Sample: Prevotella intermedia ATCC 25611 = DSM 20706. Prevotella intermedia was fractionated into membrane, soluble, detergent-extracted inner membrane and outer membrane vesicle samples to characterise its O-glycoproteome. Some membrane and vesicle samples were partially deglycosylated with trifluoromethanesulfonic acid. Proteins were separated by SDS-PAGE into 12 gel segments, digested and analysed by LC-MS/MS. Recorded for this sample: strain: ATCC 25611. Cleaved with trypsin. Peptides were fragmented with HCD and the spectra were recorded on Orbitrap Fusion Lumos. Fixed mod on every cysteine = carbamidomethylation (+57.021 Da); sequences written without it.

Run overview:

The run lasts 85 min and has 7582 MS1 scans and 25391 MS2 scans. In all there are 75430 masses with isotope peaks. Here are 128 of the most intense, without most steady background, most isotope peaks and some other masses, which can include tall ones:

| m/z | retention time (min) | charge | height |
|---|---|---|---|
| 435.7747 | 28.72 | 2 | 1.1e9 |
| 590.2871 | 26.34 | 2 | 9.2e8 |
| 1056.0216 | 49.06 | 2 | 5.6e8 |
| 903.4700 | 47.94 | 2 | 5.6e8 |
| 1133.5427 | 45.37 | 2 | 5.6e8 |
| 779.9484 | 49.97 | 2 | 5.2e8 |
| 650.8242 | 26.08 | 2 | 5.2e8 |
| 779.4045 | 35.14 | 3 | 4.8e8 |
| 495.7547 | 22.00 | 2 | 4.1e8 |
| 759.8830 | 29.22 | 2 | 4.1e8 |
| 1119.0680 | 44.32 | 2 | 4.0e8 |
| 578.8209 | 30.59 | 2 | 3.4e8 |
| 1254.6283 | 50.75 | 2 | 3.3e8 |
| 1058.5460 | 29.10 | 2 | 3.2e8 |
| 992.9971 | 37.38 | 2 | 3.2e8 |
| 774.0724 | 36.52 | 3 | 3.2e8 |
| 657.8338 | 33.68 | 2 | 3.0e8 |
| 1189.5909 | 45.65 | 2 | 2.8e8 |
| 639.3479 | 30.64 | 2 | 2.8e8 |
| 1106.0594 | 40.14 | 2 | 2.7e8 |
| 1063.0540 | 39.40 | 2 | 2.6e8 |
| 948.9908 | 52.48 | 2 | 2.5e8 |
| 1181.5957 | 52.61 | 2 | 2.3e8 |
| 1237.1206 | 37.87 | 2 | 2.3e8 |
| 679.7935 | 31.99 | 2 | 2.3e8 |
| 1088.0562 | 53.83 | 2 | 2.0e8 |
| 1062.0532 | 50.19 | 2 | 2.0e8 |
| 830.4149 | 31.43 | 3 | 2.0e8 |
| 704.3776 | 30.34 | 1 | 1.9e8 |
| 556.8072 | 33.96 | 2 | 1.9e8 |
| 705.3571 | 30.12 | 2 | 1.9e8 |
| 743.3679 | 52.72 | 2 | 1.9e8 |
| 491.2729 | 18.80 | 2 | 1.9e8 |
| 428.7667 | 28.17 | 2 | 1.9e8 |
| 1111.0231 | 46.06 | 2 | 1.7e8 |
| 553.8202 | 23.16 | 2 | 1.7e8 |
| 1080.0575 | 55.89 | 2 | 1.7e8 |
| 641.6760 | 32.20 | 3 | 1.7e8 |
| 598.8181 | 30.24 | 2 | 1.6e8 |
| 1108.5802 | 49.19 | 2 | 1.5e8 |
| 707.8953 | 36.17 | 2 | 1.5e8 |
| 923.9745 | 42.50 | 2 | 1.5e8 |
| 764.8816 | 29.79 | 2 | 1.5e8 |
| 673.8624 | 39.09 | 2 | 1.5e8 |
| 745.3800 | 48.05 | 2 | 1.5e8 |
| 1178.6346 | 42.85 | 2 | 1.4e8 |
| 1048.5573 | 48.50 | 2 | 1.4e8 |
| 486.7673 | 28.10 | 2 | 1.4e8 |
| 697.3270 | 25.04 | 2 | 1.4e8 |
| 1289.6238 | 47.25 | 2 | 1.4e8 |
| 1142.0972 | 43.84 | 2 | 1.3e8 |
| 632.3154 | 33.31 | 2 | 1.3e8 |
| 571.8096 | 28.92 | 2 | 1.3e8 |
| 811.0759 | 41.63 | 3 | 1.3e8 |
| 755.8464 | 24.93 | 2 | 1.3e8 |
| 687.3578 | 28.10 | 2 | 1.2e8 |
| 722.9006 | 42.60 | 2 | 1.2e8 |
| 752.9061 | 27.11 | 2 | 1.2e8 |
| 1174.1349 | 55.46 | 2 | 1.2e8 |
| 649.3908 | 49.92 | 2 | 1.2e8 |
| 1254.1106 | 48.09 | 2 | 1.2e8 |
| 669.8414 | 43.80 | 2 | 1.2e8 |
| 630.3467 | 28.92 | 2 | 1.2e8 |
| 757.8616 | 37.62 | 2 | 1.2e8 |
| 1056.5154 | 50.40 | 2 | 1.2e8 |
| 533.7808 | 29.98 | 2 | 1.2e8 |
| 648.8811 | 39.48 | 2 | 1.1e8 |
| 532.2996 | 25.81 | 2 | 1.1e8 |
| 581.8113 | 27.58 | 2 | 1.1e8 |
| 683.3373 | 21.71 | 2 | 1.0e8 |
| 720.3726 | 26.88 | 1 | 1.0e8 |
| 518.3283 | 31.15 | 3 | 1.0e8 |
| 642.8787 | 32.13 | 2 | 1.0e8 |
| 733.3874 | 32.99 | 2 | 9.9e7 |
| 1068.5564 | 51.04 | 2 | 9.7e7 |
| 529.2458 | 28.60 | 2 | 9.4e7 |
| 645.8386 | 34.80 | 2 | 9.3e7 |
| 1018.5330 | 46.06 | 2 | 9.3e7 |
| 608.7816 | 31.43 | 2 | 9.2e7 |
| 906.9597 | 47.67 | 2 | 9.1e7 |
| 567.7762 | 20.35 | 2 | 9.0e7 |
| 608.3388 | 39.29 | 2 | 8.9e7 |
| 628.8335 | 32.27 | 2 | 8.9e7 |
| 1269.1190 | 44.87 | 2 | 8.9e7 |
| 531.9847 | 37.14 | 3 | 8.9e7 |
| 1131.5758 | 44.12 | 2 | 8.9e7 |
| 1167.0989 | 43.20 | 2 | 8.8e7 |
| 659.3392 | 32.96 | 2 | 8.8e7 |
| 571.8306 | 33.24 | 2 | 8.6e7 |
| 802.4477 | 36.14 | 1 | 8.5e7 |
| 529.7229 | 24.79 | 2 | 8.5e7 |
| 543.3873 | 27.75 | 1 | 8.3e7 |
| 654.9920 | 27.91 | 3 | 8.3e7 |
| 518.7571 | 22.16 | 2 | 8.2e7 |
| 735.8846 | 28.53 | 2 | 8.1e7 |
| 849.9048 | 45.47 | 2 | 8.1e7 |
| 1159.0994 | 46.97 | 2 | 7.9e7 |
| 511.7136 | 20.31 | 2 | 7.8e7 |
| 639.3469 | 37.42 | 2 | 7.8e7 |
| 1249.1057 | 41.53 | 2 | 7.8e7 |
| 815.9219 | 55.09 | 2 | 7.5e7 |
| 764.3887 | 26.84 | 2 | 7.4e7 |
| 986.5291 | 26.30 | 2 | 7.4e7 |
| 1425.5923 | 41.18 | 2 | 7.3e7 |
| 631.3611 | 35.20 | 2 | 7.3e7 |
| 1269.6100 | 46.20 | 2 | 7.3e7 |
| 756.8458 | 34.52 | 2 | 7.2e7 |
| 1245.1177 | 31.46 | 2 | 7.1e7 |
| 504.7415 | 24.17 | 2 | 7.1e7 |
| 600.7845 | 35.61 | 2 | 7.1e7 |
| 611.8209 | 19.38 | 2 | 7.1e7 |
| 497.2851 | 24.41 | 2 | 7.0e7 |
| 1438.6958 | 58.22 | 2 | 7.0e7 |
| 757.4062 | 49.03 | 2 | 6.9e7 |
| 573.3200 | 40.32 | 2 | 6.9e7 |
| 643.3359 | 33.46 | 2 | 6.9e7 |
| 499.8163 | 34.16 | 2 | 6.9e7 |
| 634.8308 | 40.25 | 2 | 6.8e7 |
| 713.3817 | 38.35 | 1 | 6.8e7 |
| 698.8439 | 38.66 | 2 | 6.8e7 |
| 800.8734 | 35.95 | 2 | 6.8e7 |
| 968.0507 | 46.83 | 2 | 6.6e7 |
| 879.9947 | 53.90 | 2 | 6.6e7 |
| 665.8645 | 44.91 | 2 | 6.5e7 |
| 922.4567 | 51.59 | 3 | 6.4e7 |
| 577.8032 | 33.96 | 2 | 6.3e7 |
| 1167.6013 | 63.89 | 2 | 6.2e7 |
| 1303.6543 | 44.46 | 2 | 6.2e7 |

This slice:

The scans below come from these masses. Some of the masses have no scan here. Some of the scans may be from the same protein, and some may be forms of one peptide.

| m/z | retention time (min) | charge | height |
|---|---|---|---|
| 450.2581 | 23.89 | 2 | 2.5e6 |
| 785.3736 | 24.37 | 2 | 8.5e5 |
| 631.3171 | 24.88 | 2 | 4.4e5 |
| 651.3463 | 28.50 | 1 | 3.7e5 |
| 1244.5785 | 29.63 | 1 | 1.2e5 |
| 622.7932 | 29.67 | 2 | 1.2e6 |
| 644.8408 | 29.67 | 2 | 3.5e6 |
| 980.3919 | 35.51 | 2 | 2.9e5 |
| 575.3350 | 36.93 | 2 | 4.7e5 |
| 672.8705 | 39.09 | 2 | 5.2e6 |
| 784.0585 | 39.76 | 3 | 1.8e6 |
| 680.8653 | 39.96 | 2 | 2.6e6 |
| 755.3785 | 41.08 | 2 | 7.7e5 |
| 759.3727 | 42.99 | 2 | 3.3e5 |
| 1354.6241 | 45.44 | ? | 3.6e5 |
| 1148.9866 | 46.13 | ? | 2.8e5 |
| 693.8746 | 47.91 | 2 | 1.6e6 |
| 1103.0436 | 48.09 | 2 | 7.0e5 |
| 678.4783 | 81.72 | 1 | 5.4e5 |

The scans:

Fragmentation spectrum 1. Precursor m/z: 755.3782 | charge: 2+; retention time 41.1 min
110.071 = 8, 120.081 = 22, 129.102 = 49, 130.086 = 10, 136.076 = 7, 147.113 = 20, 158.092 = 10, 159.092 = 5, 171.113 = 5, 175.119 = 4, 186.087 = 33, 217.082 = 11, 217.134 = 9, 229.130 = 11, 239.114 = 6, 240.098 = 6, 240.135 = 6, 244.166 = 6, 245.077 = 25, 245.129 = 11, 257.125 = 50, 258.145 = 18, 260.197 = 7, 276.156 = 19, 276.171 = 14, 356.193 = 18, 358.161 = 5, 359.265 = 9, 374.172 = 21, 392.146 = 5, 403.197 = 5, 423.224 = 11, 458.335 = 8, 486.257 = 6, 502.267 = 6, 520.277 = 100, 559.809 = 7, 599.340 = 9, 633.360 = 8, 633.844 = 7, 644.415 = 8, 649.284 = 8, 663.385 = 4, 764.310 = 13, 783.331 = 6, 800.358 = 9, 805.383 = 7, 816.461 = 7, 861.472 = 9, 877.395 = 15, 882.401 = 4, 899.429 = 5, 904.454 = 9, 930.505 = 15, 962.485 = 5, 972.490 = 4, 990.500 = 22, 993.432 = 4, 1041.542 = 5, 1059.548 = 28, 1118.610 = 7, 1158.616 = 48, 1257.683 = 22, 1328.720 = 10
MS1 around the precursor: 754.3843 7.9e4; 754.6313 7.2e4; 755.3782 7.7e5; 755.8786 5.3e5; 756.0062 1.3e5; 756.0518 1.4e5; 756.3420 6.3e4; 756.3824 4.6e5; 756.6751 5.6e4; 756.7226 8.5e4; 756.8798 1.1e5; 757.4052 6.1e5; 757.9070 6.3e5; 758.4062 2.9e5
Labelled peaks: 147.113 = y1+; 276.156 = y2+; 423.224 = y3+; 520.277 = y4+; 633.360 = y5+; 861.472 = y7+; 1118.610 = y9+; 559.809 = y9++; 245.077 = b2+; 392.146 = b3+; 649.284 = b5+; 764.310 = b6+; 877.395 = b7+; 129.102 = y1-H2O+; 130.086 = y1-NH3+; 258.145 = y2-H2O+; 502.267 = y4-H2O+; 217.082 = a2+; 358.161 = internal-EDI; 374.172 = internal-PFE; 486.257 = internal-KEDI; 120.081 = imm. F
Putative peptide: DEFKEDIIPFEK
ID confidence: very high, 99%

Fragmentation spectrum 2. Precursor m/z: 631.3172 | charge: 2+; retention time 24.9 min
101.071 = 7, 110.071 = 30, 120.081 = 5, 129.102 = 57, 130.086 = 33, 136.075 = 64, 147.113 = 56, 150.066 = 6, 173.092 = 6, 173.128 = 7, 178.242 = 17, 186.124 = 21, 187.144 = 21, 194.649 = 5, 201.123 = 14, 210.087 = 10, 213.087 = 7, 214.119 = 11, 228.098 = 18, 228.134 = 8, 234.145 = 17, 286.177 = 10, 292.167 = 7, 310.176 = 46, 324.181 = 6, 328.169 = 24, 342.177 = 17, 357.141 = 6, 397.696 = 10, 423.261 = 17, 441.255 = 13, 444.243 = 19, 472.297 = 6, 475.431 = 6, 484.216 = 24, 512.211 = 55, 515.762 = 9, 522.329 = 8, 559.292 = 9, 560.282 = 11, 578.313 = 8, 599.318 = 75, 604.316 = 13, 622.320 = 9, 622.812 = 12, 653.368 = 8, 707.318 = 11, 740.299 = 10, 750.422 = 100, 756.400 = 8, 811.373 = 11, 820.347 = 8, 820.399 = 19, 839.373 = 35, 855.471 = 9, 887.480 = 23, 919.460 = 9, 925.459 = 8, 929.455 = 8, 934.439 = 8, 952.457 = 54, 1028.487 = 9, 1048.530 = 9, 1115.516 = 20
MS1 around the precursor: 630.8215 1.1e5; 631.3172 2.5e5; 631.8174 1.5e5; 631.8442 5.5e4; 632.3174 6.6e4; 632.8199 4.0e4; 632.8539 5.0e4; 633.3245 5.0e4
Labelled peaks: 147.113 = y1+; 310.176 = y2+; 423.261 = y3+; 522.329 = y4+; 653.368 = y5+; 750.422 = y6+; 887.480 = y7+; 444.243 = y7++; 559.292 = y9++; 512.211 = b5+; 740.299 = b7+; 839.373 = b8+; 952.457 = b9+; 1115.516 = b10+; 129.102 = y1-H2O+; 130.086 = y1-NH3+; 292.167 = y2-H2O+; 228.098 = b3-H2O+; 357.141 = b4-H2O+; 934.439 = b9-H2O+; 484.216 = a5+; 811.373 = a8+; 328.169 = internal-PMV; 441.255 = internal-PMVL; 604.316 = internal-PMVLY; 110.071 = imm. H; 136.075 = imm. Y
Putative peptide: GSTEHPMVLYK
ID confidence: very high, 99%

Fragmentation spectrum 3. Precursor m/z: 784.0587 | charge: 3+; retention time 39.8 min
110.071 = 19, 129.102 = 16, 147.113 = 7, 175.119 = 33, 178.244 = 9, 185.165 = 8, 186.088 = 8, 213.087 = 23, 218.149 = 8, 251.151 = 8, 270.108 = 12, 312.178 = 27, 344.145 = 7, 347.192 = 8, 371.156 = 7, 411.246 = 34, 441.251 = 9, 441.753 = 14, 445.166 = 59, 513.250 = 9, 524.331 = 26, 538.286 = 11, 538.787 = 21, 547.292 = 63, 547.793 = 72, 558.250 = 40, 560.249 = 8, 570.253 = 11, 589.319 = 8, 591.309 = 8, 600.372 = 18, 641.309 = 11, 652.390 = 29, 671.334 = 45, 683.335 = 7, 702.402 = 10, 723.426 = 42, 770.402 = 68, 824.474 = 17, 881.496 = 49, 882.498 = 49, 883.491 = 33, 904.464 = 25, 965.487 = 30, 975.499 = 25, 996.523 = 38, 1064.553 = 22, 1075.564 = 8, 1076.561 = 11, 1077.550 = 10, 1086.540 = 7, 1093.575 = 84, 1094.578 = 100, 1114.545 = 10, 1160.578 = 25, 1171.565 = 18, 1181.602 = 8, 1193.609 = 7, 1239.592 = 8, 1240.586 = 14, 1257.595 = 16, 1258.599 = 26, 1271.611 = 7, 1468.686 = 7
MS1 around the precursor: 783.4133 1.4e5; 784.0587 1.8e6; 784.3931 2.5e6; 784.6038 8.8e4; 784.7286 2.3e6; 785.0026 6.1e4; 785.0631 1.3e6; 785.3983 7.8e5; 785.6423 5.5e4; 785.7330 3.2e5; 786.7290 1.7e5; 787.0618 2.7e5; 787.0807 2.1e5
Labelled peaks: 175.119 = y1+; 312.178 = y2+; 411.246 = y3+; 524.331 = y4+; 652.390 = y5+; 723.426 = y6+; 824.474 = y7+; 881.496 = y8+; 441.251 = y8++; 996.523 = y9+; 1093.575 = y10+; 547.292 = y10++; 445.166 = b3+; 558.250 = b4+; 671.334 = b5+; 770.402 = b6+; 883.491 = b7+; 1257.595 = b11+; 1075.564 = y10-H2O+; 538.286 = y10-H2O++; 1239.592 = b11-H2O+; 213.087 = internal-PD; 251.151 = internal-HI; 270.108 = internal-PDG; 344.145 = internal-IDD; 371.156 = internal-PDGT; 570.253 = internal-PDGTAQ; 110.071 = imm. H; 547.793 = y10++ iso1; 882.498 = y8+ iso1; 1076.561 = y10-H2O+ iso1; 1094.578 = y10+ iso1
Putative peptide: CFHILVIDDGSPDGTAQIVHR
ID confidence: very high, 99%

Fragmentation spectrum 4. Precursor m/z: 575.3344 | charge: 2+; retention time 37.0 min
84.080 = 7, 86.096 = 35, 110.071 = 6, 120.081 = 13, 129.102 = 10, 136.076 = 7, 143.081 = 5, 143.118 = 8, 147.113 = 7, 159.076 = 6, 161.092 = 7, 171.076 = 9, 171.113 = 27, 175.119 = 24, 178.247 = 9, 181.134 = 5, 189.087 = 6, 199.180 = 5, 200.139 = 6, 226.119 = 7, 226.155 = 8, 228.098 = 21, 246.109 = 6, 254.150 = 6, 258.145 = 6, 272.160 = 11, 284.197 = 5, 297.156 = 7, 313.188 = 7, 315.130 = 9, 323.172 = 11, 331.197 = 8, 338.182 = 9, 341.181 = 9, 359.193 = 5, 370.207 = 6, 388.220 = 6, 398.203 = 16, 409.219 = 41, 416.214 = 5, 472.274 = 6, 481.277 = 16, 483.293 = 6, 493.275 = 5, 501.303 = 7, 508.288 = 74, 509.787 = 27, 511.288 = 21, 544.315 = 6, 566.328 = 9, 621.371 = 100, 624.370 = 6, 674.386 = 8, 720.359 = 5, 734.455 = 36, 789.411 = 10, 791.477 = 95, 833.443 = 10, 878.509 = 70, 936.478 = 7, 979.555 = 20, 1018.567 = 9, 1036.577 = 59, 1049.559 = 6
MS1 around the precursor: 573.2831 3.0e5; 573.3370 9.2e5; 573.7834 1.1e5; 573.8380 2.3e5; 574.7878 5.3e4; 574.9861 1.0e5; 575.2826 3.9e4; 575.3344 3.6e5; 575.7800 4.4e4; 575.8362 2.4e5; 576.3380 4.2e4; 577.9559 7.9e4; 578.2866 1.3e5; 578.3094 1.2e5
Labelled peaks: 175.119 = y1+; 338.182 = y2+; 409.219 = y3+; 508.288 = y4+; 621.371 = y5+; 734.455 = y6+; 791.477 = y7+; 878.509 = y8+; 979.555 = y9+; 1036.577 = y10+; 171.113 = b2+; 272.160 = b3+; 359.193 = b4+; 416.214 = b5+; 481.277 = y9-H2O++; 1018.567 = y10-H2O+; 509.787 = y10-H2O++; 254.150 = b3-H2O+; 341.181 = b4-H2O+; 398.203 = b5-H2O+; 511.288 = b6-H2O+; 624.370 = b7-H2O+; 143.118 = a2+; 331.197 = a4+; 388.220 = a5+; 566.328 = p-H2O++; 159.076 = internal-GT; 161.092 = internal-TS-CO; 171.076 = internal-TS-H2O; 189.087 = internal-TS; 228.098 = internal-GTS-H2O; 246.109 = internal-GTS; 258.145 = internal-SGL; 284.197 = internal-GLI; 86.096 = imm. L/I; 136.076 = imm. Y
Putative peptide: LGTSGLIVAYR
ID confidence: very high, 99%

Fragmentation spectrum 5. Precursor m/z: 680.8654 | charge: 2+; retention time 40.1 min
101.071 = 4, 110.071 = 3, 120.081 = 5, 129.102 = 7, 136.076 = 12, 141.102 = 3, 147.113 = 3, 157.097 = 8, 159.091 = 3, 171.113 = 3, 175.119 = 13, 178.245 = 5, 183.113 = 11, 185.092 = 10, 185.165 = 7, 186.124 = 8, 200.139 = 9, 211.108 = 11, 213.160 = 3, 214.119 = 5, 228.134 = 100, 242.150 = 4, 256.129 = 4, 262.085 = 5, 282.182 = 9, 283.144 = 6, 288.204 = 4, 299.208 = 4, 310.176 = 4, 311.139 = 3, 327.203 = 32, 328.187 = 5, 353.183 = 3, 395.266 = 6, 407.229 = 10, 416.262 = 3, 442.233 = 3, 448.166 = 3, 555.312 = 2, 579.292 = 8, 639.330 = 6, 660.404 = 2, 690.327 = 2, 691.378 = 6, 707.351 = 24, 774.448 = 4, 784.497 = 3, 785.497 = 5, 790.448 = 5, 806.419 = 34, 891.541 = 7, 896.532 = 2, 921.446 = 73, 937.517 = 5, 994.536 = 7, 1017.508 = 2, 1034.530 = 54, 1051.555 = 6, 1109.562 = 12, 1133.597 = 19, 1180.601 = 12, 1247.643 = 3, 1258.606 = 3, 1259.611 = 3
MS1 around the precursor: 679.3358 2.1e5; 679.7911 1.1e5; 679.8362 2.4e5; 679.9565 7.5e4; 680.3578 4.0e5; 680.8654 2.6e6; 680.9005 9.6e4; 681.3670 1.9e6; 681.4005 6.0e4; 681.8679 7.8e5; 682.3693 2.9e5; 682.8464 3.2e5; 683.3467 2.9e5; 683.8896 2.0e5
Labelled peaks: 175.119 = y1+; 288.204 = y2+; 416.262 = y3+; 579.292 = y4+; 707.351 = y5+; 806.419 = y6+; 921.446 = y7+; 1034.530 = y8+; 1133.597 = y9+; 1247.643 = y10+; 228.134 = b2+; 327.203 = b3+; 555.312 = b5+; 690.327 = y5-NH3+; 1017.508 = y8-NH3+; 211.108 = b2-NH3+; 310.176 = b3-NH3+; 200.139 = a2+; 299.208 = a3+; 185.165 = internal-VL-CO; 186.124 = internal-NV-CO; 213.160 = internal-VL; 214.119 = internal-NV; 242.150 = internal-QI; 328.187 = internal-VLD; 442.233 = internal-NVLD; 101.071 = imm. Q
Putative peptide: LNVLDVQM[Dioxidation]QIR
ID confidence: high, 90%

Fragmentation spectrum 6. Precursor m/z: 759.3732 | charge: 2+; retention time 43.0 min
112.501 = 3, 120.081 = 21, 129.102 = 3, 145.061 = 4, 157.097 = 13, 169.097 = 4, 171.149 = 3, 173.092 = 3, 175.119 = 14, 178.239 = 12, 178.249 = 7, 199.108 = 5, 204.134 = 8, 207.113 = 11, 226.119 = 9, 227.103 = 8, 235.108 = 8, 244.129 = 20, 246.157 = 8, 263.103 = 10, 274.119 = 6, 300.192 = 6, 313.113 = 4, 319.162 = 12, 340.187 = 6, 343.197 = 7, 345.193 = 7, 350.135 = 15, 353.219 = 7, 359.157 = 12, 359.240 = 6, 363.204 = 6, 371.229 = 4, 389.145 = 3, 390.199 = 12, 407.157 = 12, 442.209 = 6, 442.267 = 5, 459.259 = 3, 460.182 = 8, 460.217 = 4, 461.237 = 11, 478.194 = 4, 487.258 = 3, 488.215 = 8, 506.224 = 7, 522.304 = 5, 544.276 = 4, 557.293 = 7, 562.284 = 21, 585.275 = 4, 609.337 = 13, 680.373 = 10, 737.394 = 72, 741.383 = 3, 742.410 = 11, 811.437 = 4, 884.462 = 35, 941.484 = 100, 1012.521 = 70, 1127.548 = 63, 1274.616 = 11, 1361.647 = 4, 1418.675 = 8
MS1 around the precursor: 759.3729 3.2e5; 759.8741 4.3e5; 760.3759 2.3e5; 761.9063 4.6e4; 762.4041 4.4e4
Labelled peaks: 175.119 = y1+; 246.157 = y2+; 359.240 = y3+; 522.304 = y4+; 609.337 = y5+; 680.373 = y6+; 737.394 = y7+; 884.462 = y8+; 941.484 = y9+; 1012.521 = y10+; 1127.548 = y11+; 1274.616 = y12+; 1361.647 = y13+; 1418.675 = y14+; 157.097 = b2+; 244.129 = b3+; 506.224 = b5+; 226.119 = b3-H2O+; 488.215 = b5-H2O+; 129.102 = a2+; 145.061 = internal-GS; 207.113 = internal-SF-CO; 235.108 = internal-SF; 263.103 = internal-FD; 350.135 = internal-SFD; 407.157 = internal-GSFD; 120.081 = imm. F
Putative peptide: VGSFDAGFGASYLAR
ID confidence: very high, 99%

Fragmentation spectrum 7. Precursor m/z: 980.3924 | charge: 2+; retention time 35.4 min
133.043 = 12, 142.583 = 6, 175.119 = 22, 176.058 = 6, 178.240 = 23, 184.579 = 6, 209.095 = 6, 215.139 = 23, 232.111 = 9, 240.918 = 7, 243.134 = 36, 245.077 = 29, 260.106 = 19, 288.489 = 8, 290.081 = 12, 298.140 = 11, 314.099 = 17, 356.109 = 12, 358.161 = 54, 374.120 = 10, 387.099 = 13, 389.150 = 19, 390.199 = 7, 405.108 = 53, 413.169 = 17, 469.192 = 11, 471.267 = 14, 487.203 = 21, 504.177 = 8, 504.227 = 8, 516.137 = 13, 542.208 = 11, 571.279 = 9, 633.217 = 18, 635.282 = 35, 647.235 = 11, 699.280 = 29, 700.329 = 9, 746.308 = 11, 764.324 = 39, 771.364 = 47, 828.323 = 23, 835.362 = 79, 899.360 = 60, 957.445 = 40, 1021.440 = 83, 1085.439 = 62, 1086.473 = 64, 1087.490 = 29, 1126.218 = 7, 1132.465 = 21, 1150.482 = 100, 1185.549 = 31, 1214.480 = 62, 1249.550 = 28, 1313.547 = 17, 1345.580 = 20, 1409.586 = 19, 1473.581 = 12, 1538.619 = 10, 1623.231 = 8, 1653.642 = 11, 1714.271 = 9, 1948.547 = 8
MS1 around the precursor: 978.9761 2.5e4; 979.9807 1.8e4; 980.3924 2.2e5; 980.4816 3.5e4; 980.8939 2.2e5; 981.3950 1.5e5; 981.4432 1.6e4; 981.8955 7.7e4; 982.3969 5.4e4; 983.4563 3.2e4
Labelled peaks: 175.119 = y1+; 699.280 = y5+; 828.323 = y6+; 899.360 = y7+; 1085.439 = y8+; 1214.480 = y9+; 1313.547 = y10+; 1473.581 = y11+; 243.134 = b2+; 358.161 = b3+; 487.203 = b4+; 647.235 = b5+; 746.308 = b6+; 1132.465 = b9+; 635.282 = y5-CH4SO+; 764.324 = y6-CH4SO+; 835.362 = y7-CH4SO+; 1021.440 = y8-CH4SO+; 1150.482 = y9-CH4SO+; 1249.550 = y10-CH4SO+; 1409.586 = y11-CH4SO+; 1538.619 = y12-CH4SO+; 1653.642 = y13-CH4SO+; 469.192 = b4-H2O+; 215.139 = a2+; 356.109 = internal-EDE-H2O; 374.120 = internal-EDE; 387.099 = internal-DEC-H2O; 389.150 = internal-ECV; 405.108 = internal-DEC; 504.177 = internal-DECV; 133.043 = imm. C(cam)
Putative peptide: LEDECVEWAETM[Oxidation]M[Oxidation]ER
ID confidence: very high, 99%

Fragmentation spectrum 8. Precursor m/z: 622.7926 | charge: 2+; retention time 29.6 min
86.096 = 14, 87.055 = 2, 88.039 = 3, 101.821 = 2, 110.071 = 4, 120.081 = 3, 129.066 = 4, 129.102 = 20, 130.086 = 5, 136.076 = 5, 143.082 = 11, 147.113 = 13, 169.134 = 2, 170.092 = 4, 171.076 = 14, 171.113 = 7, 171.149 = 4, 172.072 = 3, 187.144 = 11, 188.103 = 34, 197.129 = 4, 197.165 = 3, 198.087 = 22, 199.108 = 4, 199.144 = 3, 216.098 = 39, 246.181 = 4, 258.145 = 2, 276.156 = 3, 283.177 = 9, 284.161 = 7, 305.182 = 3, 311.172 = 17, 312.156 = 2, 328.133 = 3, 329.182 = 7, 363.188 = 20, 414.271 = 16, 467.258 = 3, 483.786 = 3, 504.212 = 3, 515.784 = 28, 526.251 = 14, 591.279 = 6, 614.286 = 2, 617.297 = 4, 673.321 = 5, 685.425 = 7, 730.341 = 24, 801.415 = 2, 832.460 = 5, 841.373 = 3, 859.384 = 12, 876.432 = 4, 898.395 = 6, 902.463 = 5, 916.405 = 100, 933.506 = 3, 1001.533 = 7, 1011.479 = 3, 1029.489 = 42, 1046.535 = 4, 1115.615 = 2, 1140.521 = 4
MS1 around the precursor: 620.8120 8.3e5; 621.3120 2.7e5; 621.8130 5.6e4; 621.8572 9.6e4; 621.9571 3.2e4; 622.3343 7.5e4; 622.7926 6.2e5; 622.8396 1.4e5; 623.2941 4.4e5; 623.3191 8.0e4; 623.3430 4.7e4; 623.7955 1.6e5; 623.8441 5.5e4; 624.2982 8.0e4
Labelled peaks: 147.113 = y1+; 276.156 = y2+; 363.188 = y3+; 526.251 = y4+; 673.321 = y5+; 730.341 = y6+; 859.384 = y7+; 916.405 = y8+; 1029.489 = y9+; 216.098 = b2+; 329.182 = b3+; 129.102 = y1-H2O+; 130.086 = y1-NH3+; 258.145 = y2-H2O+; 841.373 = y7-H2O+; 898.395 = y8-H2O+; 1011.479 = y9-H2O+; 198.087 = b2-H2O+; 311.172 = b3-H2O+; 312.156 = b3-NH3+; 87.055 = a1+; 188.103 = a2+; 614.286 = p-NH3++; 171.113 = internal-IG; 86.096 = imm. L/I; 120.081 = imm. F; 136.076 = imm. Y
Putative peptide: NTIGEGFYSEK
ID confidence: very high, 99%
Likely interfering peptide: GGVPTM[Oxidation]SAIPAVK/2 at m/z 622.34, with 246.181 = y2+; 414.271 = y4+; 685.425 = y7+; 832.460 = y8+; 933.506 = y9+

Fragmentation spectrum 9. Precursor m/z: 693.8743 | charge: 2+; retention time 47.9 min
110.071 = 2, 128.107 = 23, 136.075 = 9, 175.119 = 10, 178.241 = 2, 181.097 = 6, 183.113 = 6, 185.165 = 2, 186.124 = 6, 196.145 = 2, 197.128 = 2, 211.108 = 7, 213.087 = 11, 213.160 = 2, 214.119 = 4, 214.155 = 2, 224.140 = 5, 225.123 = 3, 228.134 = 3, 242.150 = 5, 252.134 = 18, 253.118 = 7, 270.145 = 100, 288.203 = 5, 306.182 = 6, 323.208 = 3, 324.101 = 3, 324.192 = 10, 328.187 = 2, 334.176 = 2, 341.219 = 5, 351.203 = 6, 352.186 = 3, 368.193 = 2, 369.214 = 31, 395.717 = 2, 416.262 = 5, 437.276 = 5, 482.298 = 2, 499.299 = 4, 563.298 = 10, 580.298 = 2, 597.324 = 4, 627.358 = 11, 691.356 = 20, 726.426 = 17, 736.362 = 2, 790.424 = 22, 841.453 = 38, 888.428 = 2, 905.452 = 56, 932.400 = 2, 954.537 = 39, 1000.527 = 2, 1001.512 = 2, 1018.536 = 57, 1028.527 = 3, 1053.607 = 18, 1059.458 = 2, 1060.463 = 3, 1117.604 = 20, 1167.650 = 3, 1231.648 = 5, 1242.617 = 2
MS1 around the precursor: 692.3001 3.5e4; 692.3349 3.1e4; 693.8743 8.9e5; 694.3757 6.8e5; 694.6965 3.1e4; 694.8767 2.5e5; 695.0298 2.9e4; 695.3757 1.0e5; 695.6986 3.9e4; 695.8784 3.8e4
Against scan 5, the neutral mass is about 26.02 Da heavier. Recurring here: scan 5's y1+, y2+ and y3+.
Labelled peaks: 175.119 = y1+; 288.203 = y2+; 416.262 = y3+; 563.298 = y4+; 691.356 = y5+; 790.424 = y6+; 395.717 = y6++; 905.452 = y7+; 1018.536 = y8+; 1117.604 = y9+; 1231.648 = y10+; 270.145 = b2+; 369.214 = b3+; 482.298 = b4+; 597.324 = b5+; 499.299 = y4-CH4SO+; 627.358 = y5-CH4SO+; 726.426 = y6-CH4SO+; 841.453 = y7-CH4SO+; 888.428 = y7-NH3+; 954.537 = y8-CH4SO+; 1000.527 = y8-H2O+; 1001.512 = y8-NH3+; 1053.607 = y9-CH4SO+; 1167.650 = y10-CH4SO+; 252.134 = b2-H2O+; 253.118 = b2-NH3+; 351.203 = b3-H2O+; 352.186 = b3-NH3+; 580.298 = b5-NH3+; 128.107 = a1+; 242.150 = a2+; 341.219 = a3+; 185.165 = internal-VL-CO; 186.124 = internal-NV-CO; 213.160 = internal-VL; 214.119 = internal-NV; 228.134 = internal-VQ; 328.187 = internal-VLD
Putative peptide: [Acetyl]-LNVLDVQM[Oxidation]QIR
ID confidence: low, 55%

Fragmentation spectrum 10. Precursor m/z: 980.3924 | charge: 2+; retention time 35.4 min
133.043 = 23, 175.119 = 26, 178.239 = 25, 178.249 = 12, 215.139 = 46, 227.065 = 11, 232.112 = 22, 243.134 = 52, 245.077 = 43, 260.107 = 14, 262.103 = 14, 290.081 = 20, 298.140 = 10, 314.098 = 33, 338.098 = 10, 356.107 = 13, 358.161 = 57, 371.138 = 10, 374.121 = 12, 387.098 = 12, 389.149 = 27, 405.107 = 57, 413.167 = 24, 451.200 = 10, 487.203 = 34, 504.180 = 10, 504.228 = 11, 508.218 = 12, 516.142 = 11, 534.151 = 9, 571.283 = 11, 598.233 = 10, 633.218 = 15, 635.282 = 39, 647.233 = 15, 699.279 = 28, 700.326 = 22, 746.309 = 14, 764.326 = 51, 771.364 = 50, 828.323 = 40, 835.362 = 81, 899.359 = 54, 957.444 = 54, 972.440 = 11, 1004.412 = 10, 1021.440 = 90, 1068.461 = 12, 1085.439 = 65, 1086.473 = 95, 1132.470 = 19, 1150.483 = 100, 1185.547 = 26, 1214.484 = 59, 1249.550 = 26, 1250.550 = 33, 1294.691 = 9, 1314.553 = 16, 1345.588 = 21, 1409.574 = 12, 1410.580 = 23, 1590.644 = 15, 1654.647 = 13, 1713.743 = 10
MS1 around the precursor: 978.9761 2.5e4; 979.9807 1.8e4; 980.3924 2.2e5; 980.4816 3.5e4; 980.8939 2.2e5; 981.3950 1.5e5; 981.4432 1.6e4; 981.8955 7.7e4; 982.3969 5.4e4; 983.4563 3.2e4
Same precursor as scan 7 and at about the same time. Shared peaks include scan 7's b6+, b9+, y1+, y5+, y6+, y7+, y8+ and y9+.
Labelled peaks: 175.119 = y1+; 451.200 = y3+; 598.233 = y4+; 699.279 = y5+; 828.323 = y6+; 899.359 = y7+; 1085.439 = y8+; 1214.484 = y9+; 243.134 = b2+; 358.161 = b3+; 487.203 = b4+; 647.233 = b5+; 746.309 = b6+; 1132.470 = b9+; 635.282 = y5-CH4SO+; 764.326 = y6-CH4SO+; 835.362 = y7-CH4SO+; 1021.440 = y8-CH4SO+; 1150.483 = y9-CH4SO+; 1249.550 = y10-CH4SO+; 1409.574 = y11-CH4SO+; 215.139 = a2+; 356.107 = internal-EDE-H2O; 371.138 = internal-ECV-H2O; 374.121 = internal-EDE; 387.098 = internal-DEC-H2O; 389.149 = internal-ECV; 405.107 = internal-DEC; 504.180 = internal-DECV; 534.151 = internal-EDEC; 133.043 = imm. C(cam); 1250.550 = y10-CH4SO+ iso1
Putative peptide: LEDECVEWAETM[Oxidation]M[Oxidation]ER
ID confidence: very high, 99%

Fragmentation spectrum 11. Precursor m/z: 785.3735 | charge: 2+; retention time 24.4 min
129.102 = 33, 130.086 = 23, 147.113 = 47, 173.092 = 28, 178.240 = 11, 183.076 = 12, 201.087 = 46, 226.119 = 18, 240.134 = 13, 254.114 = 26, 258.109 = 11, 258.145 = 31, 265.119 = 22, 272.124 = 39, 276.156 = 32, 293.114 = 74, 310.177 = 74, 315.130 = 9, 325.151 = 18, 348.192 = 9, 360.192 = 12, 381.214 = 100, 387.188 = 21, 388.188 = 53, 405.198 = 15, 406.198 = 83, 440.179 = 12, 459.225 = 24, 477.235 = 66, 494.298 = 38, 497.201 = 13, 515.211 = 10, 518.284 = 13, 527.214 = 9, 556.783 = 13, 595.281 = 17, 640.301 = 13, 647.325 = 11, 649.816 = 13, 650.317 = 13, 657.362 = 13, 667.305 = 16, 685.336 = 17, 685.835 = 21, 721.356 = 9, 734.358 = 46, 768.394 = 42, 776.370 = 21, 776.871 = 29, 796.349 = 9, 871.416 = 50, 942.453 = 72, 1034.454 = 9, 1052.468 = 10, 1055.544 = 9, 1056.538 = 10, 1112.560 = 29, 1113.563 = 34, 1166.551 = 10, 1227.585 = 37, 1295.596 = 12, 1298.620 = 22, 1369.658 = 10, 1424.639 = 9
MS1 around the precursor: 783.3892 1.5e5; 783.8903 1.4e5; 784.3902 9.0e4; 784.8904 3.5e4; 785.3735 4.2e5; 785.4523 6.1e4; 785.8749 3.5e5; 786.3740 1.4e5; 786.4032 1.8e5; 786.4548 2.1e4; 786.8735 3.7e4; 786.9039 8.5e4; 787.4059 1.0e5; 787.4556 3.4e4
Labelled peaks: 147.113 = y1+; 276.156 = y2+; 405.198 = y3+; 518.284 = y4+; 647.325 = y5+; 734.358 = y6+; 871.416 = y7+; 942.453 = y8+; 1055.544 = y9+; 1112.560 = y10+; 556.783 = y10++; 1227.585 = y11+; 1298.620 = y12+; 649.816 = y12++; 1369.658 = y13+; 685.336 = y13++; 201.087 = b2+; 272.124 = b3+; 515.211 = b6+; 1052.468 = b11+; 129.102 = y1-H2O+; 130.086 = y1-NH3+; 258.145 = y2-H2O+; 387.188 = y3-H2O+; 183.076 = b2-H2O+; 254.114 = b3-H2O+; 325.151 = b4-H2O+; 440.179 = b5-H2O+; 497.201 = b6-H2O+; 1034.454 = b11-H2O+; 173.092 = a2+; 776.370 = p-H2O++; 258.109 = internal-AAD; 315.130 = internal-AADG; 650.317 = y12++ iso1; 685.835 = y13++ iso1; 776.871 = p-H2O++ iso1; 1056.538 = y9+ iso1; 1113.563 = y10+ iso1
Putative peptide: EAAADGIAHSEIEEK
ID confidence: very high, 99%

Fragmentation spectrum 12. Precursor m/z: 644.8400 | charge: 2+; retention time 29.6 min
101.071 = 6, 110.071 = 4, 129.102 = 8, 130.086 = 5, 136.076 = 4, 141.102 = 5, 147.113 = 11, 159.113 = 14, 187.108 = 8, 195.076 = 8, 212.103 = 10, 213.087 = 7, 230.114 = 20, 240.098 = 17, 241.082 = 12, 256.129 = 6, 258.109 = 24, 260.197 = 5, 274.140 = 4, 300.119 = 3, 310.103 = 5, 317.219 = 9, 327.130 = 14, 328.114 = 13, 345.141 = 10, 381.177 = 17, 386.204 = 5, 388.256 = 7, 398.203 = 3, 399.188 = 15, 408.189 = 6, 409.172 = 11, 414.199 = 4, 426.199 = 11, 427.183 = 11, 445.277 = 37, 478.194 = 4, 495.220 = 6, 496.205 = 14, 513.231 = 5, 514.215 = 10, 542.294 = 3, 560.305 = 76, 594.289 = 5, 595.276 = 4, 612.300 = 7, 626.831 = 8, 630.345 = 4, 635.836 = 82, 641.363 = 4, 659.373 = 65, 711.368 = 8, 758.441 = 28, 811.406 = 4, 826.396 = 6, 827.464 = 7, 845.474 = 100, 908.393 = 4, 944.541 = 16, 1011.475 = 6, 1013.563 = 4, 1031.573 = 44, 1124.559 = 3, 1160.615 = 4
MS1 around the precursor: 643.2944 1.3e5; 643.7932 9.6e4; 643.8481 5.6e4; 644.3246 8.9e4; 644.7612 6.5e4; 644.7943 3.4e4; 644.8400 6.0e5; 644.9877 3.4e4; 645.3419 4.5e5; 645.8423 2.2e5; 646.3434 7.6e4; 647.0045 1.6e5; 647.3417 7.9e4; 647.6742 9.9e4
Labelled peaks: none
Putative peptide: not identified

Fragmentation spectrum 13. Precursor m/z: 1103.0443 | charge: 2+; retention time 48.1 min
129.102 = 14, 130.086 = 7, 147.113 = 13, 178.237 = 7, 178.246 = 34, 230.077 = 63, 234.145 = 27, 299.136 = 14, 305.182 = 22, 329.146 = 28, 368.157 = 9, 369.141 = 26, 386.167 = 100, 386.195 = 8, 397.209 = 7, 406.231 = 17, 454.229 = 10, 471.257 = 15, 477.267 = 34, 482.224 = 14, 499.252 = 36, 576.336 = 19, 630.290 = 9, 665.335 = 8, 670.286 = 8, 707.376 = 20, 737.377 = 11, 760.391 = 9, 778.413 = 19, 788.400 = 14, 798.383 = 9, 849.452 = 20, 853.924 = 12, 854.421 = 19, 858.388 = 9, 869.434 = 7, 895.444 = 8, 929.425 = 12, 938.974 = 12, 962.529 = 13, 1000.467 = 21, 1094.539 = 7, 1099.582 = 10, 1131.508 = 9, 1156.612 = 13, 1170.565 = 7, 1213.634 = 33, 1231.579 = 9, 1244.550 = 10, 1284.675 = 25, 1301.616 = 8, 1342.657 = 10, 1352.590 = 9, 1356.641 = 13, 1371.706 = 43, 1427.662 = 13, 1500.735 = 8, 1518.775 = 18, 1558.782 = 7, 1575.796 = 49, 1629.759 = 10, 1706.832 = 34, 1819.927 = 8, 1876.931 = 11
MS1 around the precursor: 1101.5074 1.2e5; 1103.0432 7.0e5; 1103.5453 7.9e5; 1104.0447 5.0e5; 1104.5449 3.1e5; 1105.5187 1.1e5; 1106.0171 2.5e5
Labelled peaks: 147.113 = y1+; 234.145 = y2+; 305.182 = y3+; 406.231 = y4+; 477.267 = y5+; 576.336 = y6+; 707.376 = y7+; 778.413 = y8+; 849.452 = y9+; 962.529 = y10+; 1156.612 = y12+; 1213.634 = y13+; 1284.675 = y14+; 1371.706 = y15+; 1518.775 = y16+; 1575.796 = y17+; 788.400 = y17++; 1706.832 = y18+; 853.924 = y18++; 1819.927 = y19+; 1876.931 = y20+; 938.974 = y20++; 230.077 = b2+; 329.146 = b3+; 386.167 = b4+; 499.252 = b5+; 630.290 = b6+; 1356.641 = b14+; 1427.662 = b15+; 1629.759 = b17+; 129.102 = y1-H2O+; 130.086 = y1-NH3+; 1558.782 = y17-NH3+; 368.157 = b4-H2O+; 369.141 = b4-NH3+; 482.224 = b5-NH3+; 670.286 = b7-NH3+; 471.257 = a5+; 1094.539 = p-NH3++; 854.421 = y18++ iso1
Putative peptide: DNVGIMGFSAGGHLAAMVATASK
ID confidence: very high, 99%

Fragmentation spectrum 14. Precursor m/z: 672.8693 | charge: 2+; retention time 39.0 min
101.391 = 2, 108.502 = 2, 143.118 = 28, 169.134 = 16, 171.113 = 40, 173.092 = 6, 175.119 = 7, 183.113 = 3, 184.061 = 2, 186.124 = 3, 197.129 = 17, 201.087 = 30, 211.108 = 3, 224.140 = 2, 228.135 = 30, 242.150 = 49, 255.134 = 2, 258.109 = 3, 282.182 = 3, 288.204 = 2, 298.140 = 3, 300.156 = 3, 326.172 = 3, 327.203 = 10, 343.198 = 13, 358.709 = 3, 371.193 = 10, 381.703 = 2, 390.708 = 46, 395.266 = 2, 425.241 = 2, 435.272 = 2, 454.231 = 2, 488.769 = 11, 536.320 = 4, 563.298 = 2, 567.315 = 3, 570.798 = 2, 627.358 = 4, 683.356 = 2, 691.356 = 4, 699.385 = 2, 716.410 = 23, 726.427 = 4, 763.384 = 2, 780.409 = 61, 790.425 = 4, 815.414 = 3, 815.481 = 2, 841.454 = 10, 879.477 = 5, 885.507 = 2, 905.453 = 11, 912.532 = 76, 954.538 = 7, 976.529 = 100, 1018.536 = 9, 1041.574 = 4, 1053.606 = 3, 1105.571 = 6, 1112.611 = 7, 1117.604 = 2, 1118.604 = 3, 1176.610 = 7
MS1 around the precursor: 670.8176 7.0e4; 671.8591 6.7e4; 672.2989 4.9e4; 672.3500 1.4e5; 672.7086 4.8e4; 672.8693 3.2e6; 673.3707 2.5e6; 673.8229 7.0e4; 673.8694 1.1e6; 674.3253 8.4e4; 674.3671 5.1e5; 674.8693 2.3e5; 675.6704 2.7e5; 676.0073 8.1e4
Compared with scan 5, this peptide measures about 15.99 Da lighter. Shared peaks include scan 5's b2+, b3+, y1+ and y2+. Shifted by that mass: scan 5's y4+ to 563.298, y5+ to 691.356, y6+ to 790.425, y7+ to 905.453, y8+ to 1018.536.
Labelled peaks: 175.119 = y1+; 288.204 = y2+; 563.298 = y4+; 691.356 = y5+; 790.425 = y6+; 905.453 = y7+; 1018.536 = y8+; 1117.604 = y9+; 228.135 = b2+; 327.203 = b3+; 627.358 = y5-CH4SO+; 726.427 = y6-CH4SO+; 841.454 = y7-CH4SO+; 954.538 = y8-CH4SO+; 1053.606 = y9-CH4SO+; 211.108 = b2-NH3+; 1118.604 = y9+ iso1
Putative peptide: LNVLDVQM[Oxidation]QIR
ID confidence: high, 90%
Likely interfering peptide: GIAEPVPM[Oxidation]TFIR/2 at m/z 673.86, with 171.113 = b2+; 242.150 = b3+; 371.193 = b4+; 435.272 = y3+; 536.320 = y4+; 567.315 = b6+; 683.356 = y5+; 780.409 = y6+; 879.477 = y7+; 976.529 = y8+; 1105.571 = y9+; 1176.610 = y10+

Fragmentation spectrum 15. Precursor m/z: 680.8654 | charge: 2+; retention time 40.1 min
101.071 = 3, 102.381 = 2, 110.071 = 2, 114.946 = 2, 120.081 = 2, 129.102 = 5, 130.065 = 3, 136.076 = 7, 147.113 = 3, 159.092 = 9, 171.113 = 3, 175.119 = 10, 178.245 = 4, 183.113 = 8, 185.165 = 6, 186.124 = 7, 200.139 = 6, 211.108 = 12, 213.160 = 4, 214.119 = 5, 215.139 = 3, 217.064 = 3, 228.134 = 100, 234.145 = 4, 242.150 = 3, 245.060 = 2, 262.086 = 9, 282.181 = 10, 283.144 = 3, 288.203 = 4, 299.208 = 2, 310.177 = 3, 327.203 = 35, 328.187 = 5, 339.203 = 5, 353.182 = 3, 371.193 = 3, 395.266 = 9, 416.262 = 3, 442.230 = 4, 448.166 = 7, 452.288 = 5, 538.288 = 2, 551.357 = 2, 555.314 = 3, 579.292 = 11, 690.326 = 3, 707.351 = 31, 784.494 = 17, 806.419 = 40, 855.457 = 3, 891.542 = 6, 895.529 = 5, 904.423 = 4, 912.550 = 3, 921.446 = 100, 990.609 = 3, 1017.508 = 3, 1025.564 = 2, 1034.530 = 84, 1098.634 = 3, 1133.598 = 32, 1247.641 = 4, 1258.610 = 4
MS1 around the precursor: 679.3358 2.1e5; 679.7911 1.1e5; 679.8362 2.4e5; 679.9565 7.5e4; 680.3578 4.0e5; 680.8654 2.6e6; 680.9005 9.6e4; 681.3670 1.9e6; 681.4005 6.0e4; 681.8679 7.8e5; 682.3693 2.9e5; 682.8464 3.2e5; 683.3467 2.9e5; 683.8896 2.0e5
The same precursor as scan 5 and at about the same time. The peaks in common include scan 5's y3+, y4+, y5+, y6+, y7+, y8+, y9+ and y10+.
Labelled peaks: 175.119 = y1+; 288.203 = y2+; 416.262 = y3+; 579.292 = y4+; 707.351 = y5+; 806.419 = y6+; 921.446 = y7+; 1034.530 = y8+; 1133.598 = y9+; 1247.641 = y10+; 228.134 = b2+; 327.203 = b3+; 555.314 = b5+; 690.326 = y5-NH3+; 904.423 = y7-NH3+; 1017.508 = y8-NH3+; 211.108 = b2-NH3+; 310.177 = b3-NH3+; 538.288 = b5-NH3+; 200.139 = a2+; 299.208 = a3+; 185.165 = internal-VL-CO; 186.124 = internal-NV-CO; 213.160 = internal-VL; 214.119 = internal-NV; 242.150 = internal-QI; 328.187 = internal-VLD; 442.230 = internal-NVLD; 101.071 = imm. Q
Putative peptide: LNVLDVQM[Dioxidation]QIR
ID confidence: high, 90%

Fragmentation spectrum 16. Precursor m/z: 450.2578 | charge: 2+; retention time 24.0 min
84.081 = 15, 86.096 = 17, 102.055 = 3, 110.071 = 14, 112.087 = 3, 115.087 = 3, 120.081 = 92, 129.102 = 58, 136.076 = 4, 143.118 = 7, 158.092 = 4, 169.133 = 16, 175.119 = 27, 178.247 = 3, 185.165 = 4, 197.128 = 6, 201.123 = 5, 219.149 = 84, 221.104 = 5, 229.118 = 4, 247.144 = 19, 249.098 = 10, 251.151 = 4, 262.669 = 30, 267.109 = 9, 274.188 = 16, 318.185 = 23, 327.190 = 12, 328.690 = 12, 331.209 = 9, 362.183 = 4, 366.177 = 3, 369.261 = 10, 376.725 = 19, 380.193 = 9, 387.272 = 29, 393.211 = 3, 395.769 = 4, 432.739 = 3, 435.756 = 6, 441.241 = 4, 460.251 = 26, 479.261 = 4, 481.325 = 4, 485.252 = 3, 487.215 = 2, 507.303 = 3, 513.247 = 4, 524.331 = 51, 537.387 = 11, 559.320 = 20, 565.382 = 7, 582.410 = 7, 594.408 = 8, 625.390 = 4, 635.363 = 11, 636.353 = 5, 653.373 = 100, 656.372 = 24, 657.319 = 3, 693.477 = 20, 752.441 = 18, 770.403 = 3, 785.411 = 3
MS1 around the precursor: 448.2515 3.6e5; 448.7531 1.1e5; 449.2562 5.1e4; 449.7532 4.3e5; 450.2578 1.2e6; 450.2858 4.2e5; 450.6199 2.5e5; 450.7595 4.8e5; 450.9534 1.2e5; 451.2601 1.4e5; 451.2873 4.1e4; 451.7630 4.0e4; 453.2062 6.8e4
Labelled peaks: 175.119 = y1+; 274.188 = y2+; 387.272 = y3+; 524.331 = y4+; 262.669 = y4++; 653.373 = y5+; 327.190 = y5++; 752.441 = y6+; 376.725 = y6++; 247.144 = b2+; 513.247 = b4+; 158.092 = y1-NH3+; 369.261 = y3-H2O+; 507.303 = y4-NH3+; 635.363 = y5-H2O+; 636.353 = y5-NH3+; 318.185 = y5-H2O++; 219.149 = a2+; 485.252 = a4+; 201.123 = internal-VE-CO; 229.118 = internal-VE; 249.098 = internal-EH-H2O; 251.151 = internal-HI; 267.109 = internal-EH; 362.183 = internal-EHI-H2O; 366.177 = internal-VEH; 380.193 = internal-EHI; 479.261 = internal-VEHI; 86.096 = imm. L/I; 102.055 = imm. E; 110.071 = imm. H; 112.087 = imm. R-NH3; 120.081 = imm. F
Putative peptide: FVEHIVR
ID confidence: very high, 99%

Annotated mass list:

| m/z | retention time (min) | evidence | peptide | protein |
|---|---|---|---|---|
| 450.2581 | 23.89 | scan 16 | FVEHIVR | Protein co-occurring with transport systems (A0A1P8JKA8) |
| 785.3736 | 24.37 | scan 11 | EAAADGIAHSEIEEK | Protein co-occurring with transport systems (A0A1P8JKA8) |
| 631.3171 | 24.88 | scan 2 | GSTEHPMVLYK | Peptidase M3 (A0A2M8TL77) |
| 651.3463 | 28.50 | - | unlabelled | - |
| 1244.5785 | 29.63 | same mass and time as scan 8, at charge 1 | NTIGEGFYSEK | Protein co-occurring with transport systems (A0A1P8JKA8) |
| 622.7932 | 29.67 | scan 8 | NTIGEGFYSEK | Protein co-occurring with transport systems (A0A1P8JKA8) |
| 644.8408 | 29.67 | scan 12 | unlabelled | - |
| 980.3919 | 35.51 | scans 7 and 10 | LEDECVEWAETM[Oxidation]M[Oxidation]ER | menB |
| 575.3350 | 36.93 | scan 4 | LGTSGLIVAYR | Protein co-occurring with transport systems (A0A1P8JKA8) |
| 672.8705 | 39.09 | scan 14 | LNVLDVQM[Oxidation]QIR | menB |
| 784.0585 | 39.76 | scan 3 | CFHILVIDDGSPDGTAQIVHR | Polyprenol monophosphomannose synthase (A0A246EX85) |
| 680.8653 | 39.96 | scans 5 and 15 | LNVLDVQM[Dioxidation]QIR | menB |
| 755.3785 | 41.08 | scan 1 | DEFKEDIIPFEK | Peptidase M3 (A0A2M8TL77) |
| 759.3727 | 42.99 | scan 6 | VGSFDAGFGASYLAR | menB |
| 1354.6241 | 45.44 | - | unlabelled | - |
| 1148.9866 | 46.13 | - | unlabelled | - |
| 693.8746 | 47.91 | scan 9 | [Acetyl]-LNVLDVQM[Oxidation]QIR (uncertain) | menB, if the peptide is right |
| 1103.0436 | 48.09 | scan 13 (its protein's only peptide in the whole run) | DNVGIMGFSAGGHLAAMVATASK | Xylanase (A0A2D3NBY3) (rests on one peptide) |
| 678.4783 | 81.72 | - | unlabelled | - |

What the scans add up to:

- Scans 1 and 2: 2 peptides of Peptidase M3 (CTM59_00645, A0A2M8TL77). These scans cover residues 581-592 and 664-674 of its 696 residues.
- Scans 4, 8, 11 and 16: 4 peptides of Protein co-occurring with transport systems (CTI18_00045, A0A1P8JKA8). These scans cover residues 11-21 and 109-141 of its 196 residues.
- Scans 5, 6, 7, 10, 14 and 15: 3 peptides of 1,4-dihydroxy-2-naphthoyl-CoA synthase (menB, A0A2A6EHD2). These scans cover residues 96-106, 149-163 and 200-214 of its 275 residues. Scan 9 may belong here too.